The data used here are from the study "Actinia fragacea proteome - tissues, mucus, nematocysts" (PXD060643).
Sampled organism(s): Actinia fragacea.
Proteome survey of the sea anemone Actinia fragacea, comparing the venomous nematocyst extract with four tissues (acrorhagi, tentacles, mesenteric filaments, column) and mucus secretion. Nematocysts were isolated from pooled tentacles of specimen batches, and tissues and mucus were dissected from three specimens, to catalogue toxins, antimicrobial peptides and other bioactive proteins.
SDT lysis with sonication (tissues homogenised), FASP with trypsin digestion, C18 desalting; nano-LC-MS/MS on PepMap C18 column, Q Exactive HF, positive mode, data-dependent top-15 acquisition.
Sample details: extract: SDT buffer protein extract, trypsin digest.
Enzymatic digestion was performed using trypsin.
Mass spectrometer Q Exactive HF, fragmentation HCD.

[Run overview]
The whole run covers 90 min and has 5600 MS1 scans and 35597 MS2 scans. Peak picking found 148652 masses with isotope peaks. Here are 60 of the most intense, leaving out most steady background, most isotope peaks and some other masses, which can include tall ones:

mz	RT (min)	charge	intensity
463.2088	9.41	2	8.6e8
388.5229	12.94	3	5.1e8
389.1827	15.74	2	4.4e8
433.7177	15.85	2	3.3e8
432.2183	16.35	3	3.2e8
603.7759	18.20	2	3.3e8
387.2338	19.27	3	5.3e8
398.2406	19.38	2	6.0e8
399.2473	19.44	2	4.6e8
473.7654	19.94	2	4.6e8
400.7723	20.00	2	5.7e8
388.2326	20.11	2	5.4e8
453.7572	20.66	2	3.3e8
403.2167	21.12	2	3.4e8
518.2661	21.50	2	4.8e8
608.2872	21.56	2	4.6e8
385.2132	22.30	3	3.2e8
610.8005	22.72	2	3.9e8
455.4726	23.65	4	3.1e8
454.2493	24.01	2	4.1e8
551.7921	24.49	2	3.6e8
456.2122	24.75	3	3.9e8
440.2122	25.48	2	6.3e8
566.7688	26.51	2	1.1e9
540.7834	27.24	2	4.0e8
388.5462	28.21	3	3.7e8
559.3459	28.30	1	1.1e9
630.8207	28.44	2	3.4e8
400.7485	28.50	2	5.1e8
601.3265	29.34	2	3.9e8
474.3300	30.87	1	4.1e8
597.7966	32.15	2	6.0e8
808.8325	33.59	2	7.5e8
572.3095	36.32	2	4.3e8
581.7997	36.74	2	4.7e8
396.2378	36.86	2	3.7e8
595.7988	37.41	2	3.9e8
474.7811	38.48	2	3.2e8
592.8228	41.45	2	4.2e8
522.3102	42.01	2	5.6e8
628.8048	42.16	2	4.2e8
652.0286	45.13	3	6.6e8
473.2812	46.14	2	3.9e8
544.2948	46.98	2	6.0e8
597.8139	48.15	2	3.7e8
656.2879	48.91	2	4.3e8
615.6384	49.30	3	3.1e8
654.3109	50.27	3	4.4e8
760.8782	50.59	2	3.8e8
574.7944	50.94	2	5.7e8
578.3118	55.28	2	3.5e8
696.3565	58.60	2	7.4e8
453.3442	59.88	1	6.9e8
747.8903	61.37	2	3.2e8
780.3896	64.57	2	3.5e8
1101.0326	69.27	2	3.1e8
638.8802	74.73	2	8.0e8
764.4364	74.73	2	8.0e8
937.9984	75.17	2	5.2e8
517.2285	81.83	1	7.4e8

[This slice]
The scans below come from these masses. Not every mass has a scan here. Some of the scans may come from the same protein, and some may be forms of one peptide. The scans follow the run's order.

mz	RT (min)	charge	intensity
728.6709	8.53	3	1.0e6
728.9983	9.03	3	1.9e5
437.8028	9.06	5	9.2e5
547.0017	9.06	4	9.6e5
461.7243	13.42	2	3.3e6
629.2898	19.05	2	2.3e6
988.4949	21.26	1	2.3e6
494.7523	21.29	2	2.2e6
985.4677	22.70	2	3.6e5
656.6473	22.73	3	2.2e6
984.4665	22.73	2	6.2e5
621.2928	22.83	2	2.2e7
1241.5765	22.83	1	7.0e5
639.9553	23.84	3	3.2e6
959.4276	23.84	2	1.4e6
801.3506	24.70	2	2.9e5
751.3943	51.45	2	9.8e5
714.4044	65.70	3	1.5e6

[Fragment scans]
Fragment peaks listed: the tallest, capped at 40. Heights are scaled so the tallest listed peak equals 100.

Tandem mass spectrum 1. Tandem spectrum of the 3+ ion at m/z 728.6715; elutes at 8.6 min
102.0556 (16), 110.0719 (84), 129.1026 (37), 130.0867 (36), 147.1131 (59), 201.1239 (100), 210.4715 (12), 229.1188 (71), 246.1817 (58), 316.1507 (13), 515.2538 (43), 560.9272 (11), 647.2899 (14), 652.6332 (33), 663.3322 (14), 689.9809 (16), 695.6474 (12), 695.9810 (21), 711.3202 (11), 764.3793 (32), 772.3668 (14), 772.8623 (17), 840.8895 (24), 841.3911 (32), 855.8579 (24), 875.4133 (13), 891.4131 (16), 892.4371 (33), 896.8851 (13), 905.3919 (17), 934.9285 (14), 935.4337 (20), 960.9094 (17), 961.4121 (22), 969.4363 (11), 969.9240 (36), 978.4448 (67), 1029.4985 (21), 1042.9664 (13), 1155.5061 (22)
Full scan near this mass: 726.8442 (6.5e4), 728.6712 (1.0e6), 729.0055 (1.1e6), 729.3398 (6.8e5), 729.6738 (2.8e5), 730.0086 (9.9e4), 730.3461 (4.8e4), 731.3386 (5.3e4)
Marked peaks: 201.1239: a2 | 110.0719: H immonium | 229.1188: b2 | 978.4448: y17^2 | 147.1131: y1 | 246.1817: y2 | 515.2538: y9^2 | 129.1026: y1-H2O | 130.0867: y1-NH3 | 969.9240: b17^2 | 892.4371: y8 | 652.6332: y17^3 | 841.3911: y14^2 13C | 764.3793: y7 | 840.8895: y14^2 | 961.4121: b17-NH3^2 | 1155.5061: b10 | 695.9810: y18^3 13C | 1029.4985: y9 | 935.4337: y16^2 13C | 772.8623: y13^2 13C | 905.3919: b16^2 | 960.9094: b17-H2O^2 | 891.4131: y15^2 | 102.0556: E immonium | 772.3668: y13^2 | 934.9285: y16^2 | 663.3322: y6 | 1042.9664: y18^2 | 875.4133: y8-NH3 | 896.8851: b16-NH3^2 | 316.1507: b3 | 695.6474: y18^3 | 969.4363: y17-H2O^2
Sequences that fit:
1. VESSTHETFHHQTSNSEVK	99%
Protein: Lethal(2) giant larvae protein homolog 1-like isoform X1 (LOC116296285, A0A6P8I5D4, Actinia tenebrosa)

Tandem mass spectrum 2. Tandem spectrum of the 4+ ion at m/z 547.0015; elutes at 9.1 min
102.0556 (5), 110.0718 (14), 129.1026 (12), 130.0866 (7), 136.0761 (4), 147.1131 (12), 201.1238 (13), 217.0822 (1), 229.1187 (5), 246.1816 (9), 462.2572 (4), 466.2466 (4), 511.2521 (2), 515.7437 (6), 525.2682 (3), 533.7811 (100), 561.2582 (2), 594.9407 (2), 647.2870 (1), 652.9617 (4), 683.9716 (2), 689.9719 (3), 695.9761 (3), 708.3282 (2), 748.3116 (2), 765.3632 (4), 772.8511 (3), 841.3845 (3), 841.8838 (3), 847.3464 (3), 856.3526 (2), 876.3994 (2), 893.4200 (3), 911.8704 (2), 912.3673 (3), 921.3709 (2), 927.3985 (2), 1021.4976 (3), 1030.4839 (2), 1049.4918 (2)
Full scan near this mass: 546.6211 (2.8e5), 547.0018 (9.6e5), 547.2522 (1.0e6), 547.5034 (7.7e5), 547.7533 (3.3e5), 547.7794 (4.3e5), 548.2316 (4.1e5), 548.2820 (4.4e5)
Compared with scan 1, the neutral mass is about 0.98 Da heavier. The peaks in common include scan 1's b2, y1 and y2. Shifted by that mass, divided by the ion's charge: scan 1's y7 to 765.3632, y8 to 893.4200, y9 to 1030.4839, y9^2 to 515.7437, y13^2 to 772.8511.
Marked peaks: 110.0718: H immonium | 201.1238: a2 | 147.1131: y1 | 129.1026: y1-H2O | 246.1816: y2 | 130.0866: y1-NH3 | 515.7437: y9^2 | 102.0556: E immonium | 229.1187: b2 | 652.9617: y17^3 | 462.2572: y4 | 765.3632: y7 | 695.9761: y18^3 | 841.8838: y14^2 13C | 772.8511: y13^2 | 893.4200: y8 | 841.3845: y14^2 | 561.2582: y14^3 | 708.3282: y12^2 | 1030.4839: y9 | 876.3994: y8-NH3 | 594.9407: y15^3 | 647.2870: y6-NH3
Sequences that fit:
1. VESSTHETFHHQTSN[Deamidated]SEVK	95%
Protein: Lethal(2) giant larvae protein homolog 1-like isoform X1 (LOC116296285, A0A6P8I5D4, Actinia tenebrosa)

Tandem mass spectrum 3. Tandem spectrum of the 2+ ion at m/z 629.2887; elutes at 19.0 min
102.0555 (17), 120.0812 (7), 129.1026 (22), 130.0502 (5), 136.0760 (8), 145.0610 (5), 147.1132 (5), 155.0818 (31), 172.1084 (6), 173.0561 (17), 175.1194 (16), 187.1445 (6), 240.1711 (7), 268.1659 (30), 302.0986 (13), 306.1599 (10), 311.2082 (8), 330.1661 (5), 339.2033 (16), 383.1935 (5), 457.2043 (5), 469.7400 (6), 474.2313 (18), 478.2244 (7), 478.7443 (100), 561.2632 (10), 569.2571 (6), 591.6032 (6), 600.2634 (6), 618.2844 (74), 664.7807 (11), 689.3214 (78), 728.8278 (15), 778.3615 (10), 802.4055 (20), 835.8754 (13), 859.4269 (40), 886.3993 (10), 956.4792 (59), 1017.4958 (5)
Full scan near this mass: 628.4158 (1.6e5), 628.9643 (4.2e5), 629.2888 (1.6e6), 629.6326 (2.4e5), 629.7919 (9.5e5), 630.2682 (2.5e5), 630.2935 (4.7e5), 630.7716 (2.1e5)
Marked peaks: 478.7443: y10^2 | 689.3214: y7 | 618.2844: y6 | 956.4792: y10 | 859.4269: y9 | 155.0818: internal-PG | 268.1659: internal-PGL | 802.4055: y8 | 474.2313: y4 | 102.0555: E immonium | 173.0561: b2 | 339.2033: internal-PGLA | 175.1194: y1 | 302.0986: b3 | 561.2632: y5 | 469.7400: y10-H2O^2 | 569.2571: b6 | 145.0610: a2 | 457.2043: y4-NH3
Sequences that fit:
1. DGEPGLAGSP[Oxidation]GER	70%
Protein: Collagen alpha-1(II) chain-like isoform X1 (LOC116304474, A0A6P8IT22, Actinia tenebrosa), if the peptide is right

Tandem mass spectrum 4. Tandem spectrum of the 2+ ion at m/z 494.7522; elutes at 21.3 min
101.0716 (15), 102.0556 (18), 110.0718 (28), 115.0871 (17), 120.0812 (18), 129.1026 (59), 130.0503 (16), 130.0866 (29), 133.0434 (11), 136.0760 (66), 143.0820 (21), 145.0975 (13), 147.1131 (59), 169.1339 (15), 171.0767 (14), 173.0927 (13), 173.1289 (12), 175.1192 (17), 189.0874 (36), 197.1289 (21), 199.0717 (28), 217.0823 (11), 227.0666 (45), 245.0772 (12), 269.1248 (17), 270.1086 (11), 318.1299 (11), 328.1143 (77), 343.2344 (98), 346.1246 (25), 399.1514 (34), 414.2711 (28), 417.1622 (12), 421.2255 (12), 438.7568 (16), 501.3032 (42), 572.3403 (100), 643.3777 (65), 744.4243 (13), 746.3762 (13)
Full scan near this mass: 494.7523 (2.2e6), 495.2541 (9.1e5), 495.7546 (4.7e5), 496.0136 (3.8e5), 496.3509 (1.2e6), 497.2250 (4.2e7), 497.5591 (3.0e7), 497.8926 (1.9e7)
Marked peaks: 572.3403: y6 | 343.2344: y3 | 328.1143: b3-H2O | 643.3777: y7 | 129.1026: y1-H2O | 147.1131: y1 | 227.0666: b2-H2O | 501.3032: y5 | 399.1514: b4-H2O | 130.0866: y1-NH3 | 414.2711: y4 | 346.1246: b3 | 197.1289: internal-PV | 143.0820: internal-AA | 102.0556: a1 | 115.0871: internal-AA-CO | 130.0503: b1 | 169.1339: internal-PV-CO | 744.4243: y8 | 145.0975: internal-TA-CO | 173.0927: internal-TA | 417.1622: b4 | 421.2255: y9-H2O^2 | 245.0772: b2 | 318.1299: a3 | 217.0823: a2
Sequences that fit:
1. [Acetyl]-SDTAASAPVK	99%
Protein: Histone H1-delta-like (LOC116302059, A0A6P8IL08, Actinia tenebrosa)

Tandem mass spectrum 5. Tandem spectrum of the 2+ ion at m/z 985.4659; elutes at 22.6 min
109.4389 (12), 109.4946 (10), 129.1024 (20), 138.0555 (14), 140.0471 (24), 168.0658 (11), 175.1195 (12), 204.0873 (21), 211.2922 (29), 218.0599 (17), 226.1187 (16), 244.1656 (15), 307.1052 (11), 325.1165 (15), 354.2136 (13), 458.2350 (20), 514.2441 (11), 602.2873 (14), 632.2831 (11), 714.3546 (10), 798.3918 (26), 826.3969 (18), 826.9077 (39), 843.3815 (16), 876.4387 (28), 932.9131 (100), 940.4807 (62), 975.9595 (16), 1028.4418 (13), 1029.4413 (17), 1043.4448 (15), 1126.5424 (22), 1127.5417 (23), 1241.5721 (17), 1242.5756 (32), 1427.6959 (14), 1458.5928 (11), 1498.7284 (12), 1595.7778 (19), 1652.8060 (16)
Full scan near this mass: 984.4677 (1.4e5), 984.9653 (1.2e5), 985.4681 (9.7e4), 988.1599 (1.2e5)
Marked peaks: 940.4807: y10 | 1242.5756: y13 13C | 1127.5417: y12 13C | 1126.5424: y12 | 458.2350: y4 | 826.3969: y18^2 | 1029.4413: b11 13C | 218.0599: b2 | 1241.5721: y13 | 226.1187: internal-GPA | 975.9595: p-NH3^2 | 602.2873: y6 | 354.2136: internal-PAGK | 1028.4418: b11 | 175.1195: y1
Sequences that fit:
1. GC[Carbamidomethyl]VGPAGKDGEPGLAGSPGER selected as M+2	90%
Protein: Collagen alpha-1(II) chain-like isoform X1 (LOC116304474, A0A6P8IT22, Actinia tenebrosa)

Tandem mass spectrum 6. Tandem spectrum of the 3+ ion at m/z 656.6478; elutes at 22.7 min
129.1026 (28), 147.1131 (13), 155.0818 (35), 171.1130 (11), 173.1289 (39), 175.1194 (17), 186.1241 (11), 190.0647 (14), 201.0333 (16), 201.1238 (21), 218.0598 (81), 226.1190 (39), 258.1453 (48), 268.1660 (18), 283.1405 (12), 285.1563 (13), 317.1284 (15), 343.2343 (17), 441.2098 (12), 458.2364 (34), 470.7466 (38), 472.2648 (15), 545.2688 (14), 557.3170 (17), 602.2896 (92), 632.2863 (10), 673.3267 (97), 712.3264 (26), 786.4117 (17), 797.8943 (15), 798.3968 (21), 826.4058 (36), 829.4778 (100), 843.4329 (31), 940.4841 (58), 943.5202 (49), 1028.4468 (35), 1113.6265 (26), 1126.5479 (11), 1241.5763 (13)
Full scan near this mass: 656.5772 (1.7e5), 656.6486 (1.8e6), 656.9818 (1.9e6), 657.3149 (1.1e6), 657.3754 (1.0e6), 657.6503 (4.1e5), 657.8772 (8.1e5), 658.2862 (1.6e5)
Marked peaks: 673.3267: y7 | 602.2896: y6 | 218.0598: b2 | 940.4841: y10 | 226.1190: internal-GPA | 470.7466: y10^2 | 826.4058: y18^2 | 1028.4468: b11 | 155.0818: internal-GP | 458.2364: y4 | 843.4329: y9 | 798.3968: y17^2 13C | 268.1660: internal-PGL | 786.4117: y8 | 175.1194: y1 | 797.8943: y17^2 | 317.1284: b3 | 190.0647: a2 | 545.2688: y5 | 1241.5763: y13 | 441.2098: y4-NH3 | 283.1405: internal-GPAG | 1126.5479: y12 | 186.1241: internal-GK | 171.1130: internal-GL
Sequences that fit:
1. GC[Carbamidomethyl]VGPAGKDGEPGLAGSPGER	99%
Protein: Collagen alpha-1(II) chain-like isoform X1 (LOC116304474, A0A6P8IT22, Actinia tenebrosa)
Probable second peptide in the scan: SLGLNPTAGEVKK/2 at m/z 657.38, with 147.1131: y1 | 201.1238: b2 | 258.1453: b3 | 829.4778: y8 | 943.5202: y9 | 1113.6265: y11

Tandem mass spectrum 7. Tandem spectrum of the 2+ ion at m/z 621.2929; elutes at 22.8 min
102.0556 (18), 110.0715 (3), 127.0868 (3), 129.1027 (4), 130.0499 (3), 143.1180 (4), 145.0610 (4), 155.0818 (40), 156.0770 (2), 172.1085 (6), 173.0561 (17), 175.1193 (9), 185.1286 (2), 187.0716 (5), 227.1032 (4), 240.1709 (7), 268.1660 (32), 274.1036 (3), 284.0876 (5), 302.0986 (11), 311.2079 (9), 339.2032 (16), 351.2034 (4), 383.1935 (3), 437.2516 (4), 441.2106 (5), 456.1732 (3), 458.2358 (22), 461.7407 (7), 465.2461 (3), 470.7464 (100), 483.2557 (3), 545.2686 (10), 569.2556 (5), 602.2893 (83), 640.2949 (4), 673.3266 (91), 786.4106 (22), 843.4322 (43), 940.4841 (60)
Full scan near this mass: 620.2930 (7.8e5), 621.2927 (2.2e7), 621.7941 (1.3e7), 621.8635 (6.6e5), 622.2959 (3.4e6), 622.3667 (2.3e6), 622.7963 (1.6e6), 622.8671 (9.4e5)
Compared with scan 6, the neutral mass is about 726.35 Da lighter. Shared peaks include scan 6's y4, y5, y6, y7, y8, y9, y10 and y10^2. Shifted by that mass: that scan's b11 to 302.0986 (b3 here).
Marked peaks: 470.7464: y10^2 | 673.3266: y7 | 602.2893: y6 | 940.4841: y10 | 843.4322: y9 | 155.0818: internal-PG | 268.1660: internal-PGL | 458.2358: y4 | 786.4106: y8 | 102.0556: E immonium | 173.0561: b2 | 339.2032: internal-PGLA | 302.0986: b3 | 545.2686: y5 | 175.1193: y1 | 461.7407: y10-H2O^2 | 569.2556: b6 | 441.2106: y4-NH3 | 284.0876: b3-H2O | 187.0716: internal-GE | 145.0610: a2 | 640.2949: b7 | 227.1032: internal-EP | 127.0868: internal-PG-CO | 483.2557: internal-PGLAGS | 456.1732: b5 | 274.1036: a3 | 185.1286: internal-LA
Sequences that fit:
1. DGEPGLAGSPGER	99%
Protein: Collagen alpha-1(II) chain-like isoform X1 (LOC116304474, A0A6P8IT22, Actinia tenebrosa)

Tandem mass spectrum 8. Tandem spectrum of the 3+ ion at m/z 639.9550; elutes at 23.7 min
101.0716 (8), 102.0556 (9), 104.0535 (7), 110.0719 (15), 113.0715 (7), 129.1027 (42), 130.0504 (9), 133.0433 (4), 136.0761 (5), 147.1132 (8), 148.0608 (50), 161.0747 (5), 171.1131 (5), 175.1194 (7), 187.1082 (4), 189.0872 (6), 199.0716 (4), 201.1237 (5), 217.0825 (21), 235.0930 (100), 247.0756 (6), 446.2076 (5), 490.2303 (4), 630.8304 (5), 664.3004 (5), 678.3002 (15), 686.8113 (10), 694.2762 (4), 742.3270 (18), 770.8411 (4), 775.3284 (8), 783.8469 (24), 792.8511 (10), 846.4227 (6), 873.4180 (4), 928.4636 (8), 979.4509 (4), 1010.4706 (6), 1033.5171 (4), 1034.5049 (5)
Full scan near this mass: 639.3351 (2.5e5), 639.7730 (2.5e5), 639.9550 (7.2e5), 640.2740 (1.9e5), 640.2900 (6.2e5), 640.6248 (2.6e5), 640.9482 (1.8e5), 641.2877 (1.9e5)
Marked peaks: 235.0930: y2 | 148.0608: y1 | 783.8469: b14-H2O^2 | 217.0825: y2-H2O | 742.3270: b13^2 | 110.0719: H immonium | 678.3002: b12^2 | 792.8511: b14^2 | 130.0504: y1-H2O | 102.0556: E immonium | 101.0716: Q immonium | 104.0535: M immonium | 1010.4706: b9 | 161.0747: a2 | 201.1237: internal-TV | 446.2076: b4 | 873.4180: b8 | 187.1082: internal-VS
Sequences that fit:
1. GMKEENALHSEEQTVSE	99%
Protein: Lethal(2) giant larvae protein homolog 1-like isoform X1 (LOC116296285, A0A6P8I5D4, Actinia tenebrosa)

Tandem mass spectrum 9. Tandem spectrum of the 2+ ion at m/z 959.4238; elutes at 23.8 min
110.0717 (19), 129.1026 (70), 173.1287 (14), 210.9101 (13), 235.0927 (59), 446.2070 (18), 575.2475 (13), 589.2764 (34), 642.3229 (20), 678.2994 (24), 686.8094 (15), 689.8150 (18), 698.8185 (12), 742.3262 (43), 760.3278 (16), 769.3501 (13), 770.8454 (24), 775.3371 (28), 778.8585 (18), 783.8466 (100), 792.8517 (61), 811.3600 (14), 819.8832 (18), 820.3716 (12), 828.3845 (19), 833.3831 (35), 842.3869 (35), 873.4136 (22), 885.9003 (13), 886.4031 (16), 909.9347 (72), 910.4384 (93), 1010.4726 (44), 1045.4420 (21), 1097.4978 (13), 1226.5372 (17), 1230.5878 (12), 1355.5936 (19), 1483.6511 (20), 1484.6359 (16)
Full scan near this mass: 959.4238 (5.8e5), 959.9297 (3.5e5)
The same neutral mass as scan 8, in a different charge state and at about the same time. The peaks in common include that scan's b4, b8, b9, b12^2, b13^2, b14^2 and y2.
Marked peaks: 783.8466: b14-H2O^2 | 792.8517: b14^2 | 235.0927: y2 | 1010.4726: b9 | 742.3262: b13^2 | 833.3831: b15-H2O^2 | 842.3869: b15^2 | 678.2994: b12^2 | 873.4136: b8 | 1045.4420: y9 | 1483.6511: b13 | 1355.5936: b12 | 110.0717: H immonium | 446.2070: b4 | 1226.5372: b11 | 760.3278: b7 | 886.4031: b16^2 13C | 1097.4978: b10 | 885.9003: b16^2 | 575.2475: b5
Sequences that fit:
1. GMKEENALHSEEQTVSE	90%
Protein: Lethal(2) giant larvae protein homolog 1-like isoform X1 (LOC116296285, A0A6P8I5D4, Actinia tenebrosa)

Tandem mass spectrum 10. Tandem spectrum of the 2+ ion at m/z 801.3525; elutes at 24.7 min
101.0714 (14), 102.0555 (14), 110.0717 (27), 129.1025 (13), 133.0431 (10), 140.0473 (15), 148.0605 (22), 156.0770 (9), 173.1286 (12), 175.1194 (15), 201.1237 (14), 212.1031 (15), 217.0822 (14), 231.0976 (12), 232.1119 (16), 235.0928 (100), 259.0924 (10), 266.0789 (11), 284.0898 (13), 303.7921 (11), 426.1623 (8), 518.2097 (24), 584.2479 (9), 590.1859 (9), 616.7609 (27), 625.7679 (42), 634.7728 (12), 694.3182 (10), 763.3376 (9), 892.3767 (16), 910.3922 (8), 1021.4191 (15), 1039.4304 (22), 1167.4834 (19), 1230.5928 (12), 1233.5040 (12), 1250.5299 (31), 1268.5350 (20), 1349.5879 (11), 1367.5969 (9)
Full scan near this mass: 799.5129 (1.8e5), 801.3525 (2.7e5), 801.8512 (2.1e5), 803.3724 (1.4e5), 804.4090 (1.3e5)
Relative to scan 9, the neutral mass is about 316.14 Da lighter. Recurring here: scan 9's y2. Moved by the same mass, divided by the ion's charge: scan 9's b9 to 694.3182 (b6 here), b11 to 910.3922 (b8 here), b12 to 1039.4304 (b9 here), b13 to 1167.4834 (b10 here), b13^2 to 584.2479 (b10^2 here).
Marked peaks: 235.0928: y2 | 625.7679: b11-H2O^2 | 1250.5299: b11-H2O | 110.0717: H immonium | 148.0605: y1 | 1039.4304: b9 | 1268.5350: b11 | 1167.4834: b10 | 892.3767: b8-H2O | 1021.4191: b9-H2O | 102.0555: a1 | 217.0822: y2-H2O | 101.0714: Q immonium | 201.1237: internal-TV | 173.1286: internal-TV-CO | 231.0976: a2 | 634.7728: b11^2 | 1349.5879: b12-H2O | 259.0924: b2 | 694.3182: b6 | 584.2479: b10^2 | 1367.5969: b12 | 763.3376: b7-H2O | 426.1623: b4-H2O | 910.3922: b8
Sequences that fit:
1. EENALHSEEQTVSE	99%
Protein: Lethal(2) giant larvae protein homolog 1-like isoform X1 (LOC116296285, A0A6P8I5D4, Actinia tenebrosa)

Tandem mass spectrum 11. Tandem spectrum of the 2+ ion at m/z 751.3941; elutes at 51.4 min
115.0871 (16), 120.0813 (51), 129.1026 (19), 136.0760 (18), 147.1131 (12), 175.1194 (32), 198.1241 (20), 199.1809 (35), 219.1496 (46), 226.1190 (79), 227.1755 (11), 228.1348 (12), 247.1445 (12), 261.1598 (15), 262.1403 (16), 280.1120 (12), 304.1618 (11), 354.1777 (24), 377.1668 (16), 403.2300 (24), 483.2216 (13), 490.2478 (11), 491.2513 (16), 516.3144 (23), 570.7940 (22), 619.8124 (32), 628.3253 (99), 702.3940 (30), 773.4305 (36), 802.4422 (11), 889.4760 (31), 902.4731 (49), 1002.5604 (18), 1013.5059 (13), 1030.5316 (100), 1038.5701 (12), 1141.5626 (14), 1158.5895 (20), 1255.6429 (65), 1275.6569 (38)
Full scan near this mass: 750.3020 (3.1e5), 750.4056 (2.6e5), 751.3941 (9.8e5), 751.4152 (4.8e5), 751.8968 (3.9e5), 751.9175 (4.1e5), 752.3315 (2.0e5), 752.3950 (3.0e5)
Marked peaks: 1030.5316: y8 | 628.3253: y10^2 | 226.1190: internal-PQ | 1255.6429: y10 | 120.0813: F immonium | 902.4731: y7 | 219.1496: a2 | 773.4305: y6 | 619.8124: y10-NH3^2 | 175.1194: y1 | 702.3940: y5 | 354.1777: internal-PQQ | 403.2300: y3 | 516.3144: y4 | 570.7940: y9-H2O^2 | 198.1241: internal-PQ-CO | 1158.5895: y9 | 1141.5626: y9-NH3 | 483.2216: internal-PQQE | 1013.5059: y8-NH3 | 247.1445: b2 | 304.1618: y2
Sequences that fit:
1. FVPQQEAWIVER	99%
Protein: Stomatin-like protein 2, mitochondrial (LOC116297468, A0A6P8IA31, Actinia tenebrosa)

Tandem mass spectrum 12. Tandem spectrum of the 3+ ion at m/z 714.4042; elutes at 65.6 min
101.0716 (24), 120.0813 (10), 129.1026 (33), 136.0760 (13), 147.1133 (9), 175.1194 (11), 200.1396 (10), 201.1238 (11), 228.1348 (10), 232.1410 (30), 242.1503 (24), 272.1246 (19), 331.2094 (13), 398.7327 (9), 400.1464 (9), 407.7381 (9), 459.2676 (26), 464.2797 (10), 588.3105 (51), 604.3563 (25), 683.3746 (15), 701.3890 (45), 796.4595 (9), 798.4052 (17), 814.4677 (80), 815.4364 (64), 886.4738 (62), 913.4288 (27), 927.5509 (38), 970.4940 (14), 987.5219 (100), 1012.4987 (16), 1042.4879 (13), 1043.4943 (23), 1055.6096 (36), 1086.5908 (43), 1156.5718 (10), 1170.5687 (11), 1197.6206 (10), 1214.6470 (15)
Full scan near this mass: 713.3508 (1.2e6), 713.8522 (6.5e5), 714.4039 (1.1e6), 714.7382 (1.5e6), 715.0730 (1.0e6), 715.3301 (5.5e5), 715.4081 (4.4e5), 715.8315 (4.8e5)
Marked peaks: 987.5219: y9 | 814.4677: b8 | 815.4364: y7 | 886.4738: y8 | 588.3105: y5 | 701.3890: b7 | 1086.5908: y10 | 927.5509: b9 | 1055.6096: b10 | 232.1410: y2 | 459.2676: y4 | 101.0716: Q immonium | 242.1503: internal-LQ | 798.4052: y7-NH3 | 683.3746: b7-H2O | 1214.6470: y11 | 970.4940: y9-NH3 | 331.2094: y3 | 201.1238: internal-VT | 175.1194: y1 | 228.1348: internal-QV | 464.2797: b9^2 | 200.1396: internal-QV-CO | 1197.6206: y11-NH3 | 398.7327: b8-H2O^2 | 796.4595: b8-H2O | 407.7381: b8^2
Sequences that fit:
1. KIAADTTLLQVTANLEQVGR	99%
Protein: Guanine nucleotide-binding protein subunit beta-1 (LOC116297525, A0A6P8I946, Actinia tenebrosa)

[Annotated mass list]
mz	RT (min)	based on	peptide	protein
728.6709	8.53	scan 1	VESSTHETFHHQTSNSEVK	Lethal(2) giant larvae protein homolog 1-like isoform X1 (A0A6P8I5D4)
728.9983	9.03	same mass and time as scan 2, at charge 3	VESSTHETFHHQTSN[Deamidated]SEVK	Lethal(2) giant larvae protein homolog 1-like isoform X1 (A0A6P8I5D4)
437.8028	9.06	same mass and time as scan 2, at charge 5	VESSTHETFHHQTSN[Deamidated]SEVK	Lethal(2) giant larvae protein homolog 1-like isoform X1 (A0A6P8I5D4)
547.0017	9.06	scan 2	VESSTHETFHHQTSN[Deamidated]SEVK	Lethal(2) giant larvae protein homolog 1-like isoform X1 (A0A6P8I5D4)
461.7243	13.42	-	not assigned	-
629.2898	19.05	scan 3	DGEPGLAGSP[Oxidation]GER (uncertain)	Collagen alpha-1(II) chain-like isoform X1 (A0A6P8IT22), if the peptide is right
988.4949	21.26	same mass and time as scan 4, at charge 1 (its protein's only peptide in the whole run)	[Acetyl]-SDTAASAPVK	Histone H1-delta-like (A0A6P8IL08) (rests on one peptide)
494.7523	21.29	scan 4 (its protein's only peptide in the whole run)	[Acetyl]-SDTAASAPVK	Histone H1-delta-like (A0A6P8IL08) (rests on one peptide)
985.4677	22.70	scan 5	GC[Carbamidomethyl]VGPAGKDGEPGLAGSPGER selected as M+2	Collagen alpha-1(II) chain-like isoform X1 (A0A6P8IT22)
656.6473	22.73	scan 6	GC[Carbamidomethyl]VGPAGKDGEPGLAGSPGER	Collagen alpha-1(II) chain-like isoform X1 (A0A6P8IT22)
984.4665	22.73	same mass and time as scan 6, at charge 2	GC[Carbamidomethyl]VGPAGKDGEPGLAGSPGER	Collagen alpha-1(II) chain-like isoform X1 (A0A6P8IT22)
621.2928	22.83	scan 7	DGEPGLAGSPGER	Collagen alpha-1(II) chain-like isoform X1 (A0A6P8IT22)
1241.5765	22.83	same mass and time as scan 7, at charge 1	DGEPGLAGSPGER	Collagen alpha-1(II) chain-like isoform X1 (A0A6P8IT22)
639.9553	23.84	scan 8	GMKEENALHSEEQTVSE	Lethal(2) giant larvae protein homolog 1-like isoform X1 (A0A6P8I5D4)
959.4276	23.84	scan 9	GMKEENALHSEEQTVSE	Lethal(2) giant larvae protein homolog 1-like isoform X1 (A0A6P8I5D4)
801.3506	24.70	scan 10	EENALHSEEQTVSE	Lethal(2) giant larvae protein homolog 1-like isoform X1 (A0A6P8I5D4)
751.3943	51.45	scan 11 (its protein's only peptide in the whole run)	FVPQQEAWIVER	Stomatin-like protein 2, mitochondrial (A0A6P8IA31) (rests on one peptide)
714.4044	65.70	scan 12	KIAADTTLLQVTANLEQVGR	Guanine nucleotide-binding protein subunit beta-1 (A0A6P8I946)

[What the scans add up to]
- Scans 1, 2, 8, 9 and 10: 3 peptides of Lethal(2) giant larvae protein homolog 1-like isoform X1 (LOC116296285, A0A6P8I5D4, Actinia tenebrosa). These scans cover residues 1055-1090 of its 1192 residues.
- Scans 5, 6 and 7: 2 peptides of Collagen alpha-1(II) chain-like isoform X1 (LOC116304474, A0A6P8IT22, Actinia tenebrosa). These scans cover residues 47-67 of its 242 residues. Scan 3 may belong here too.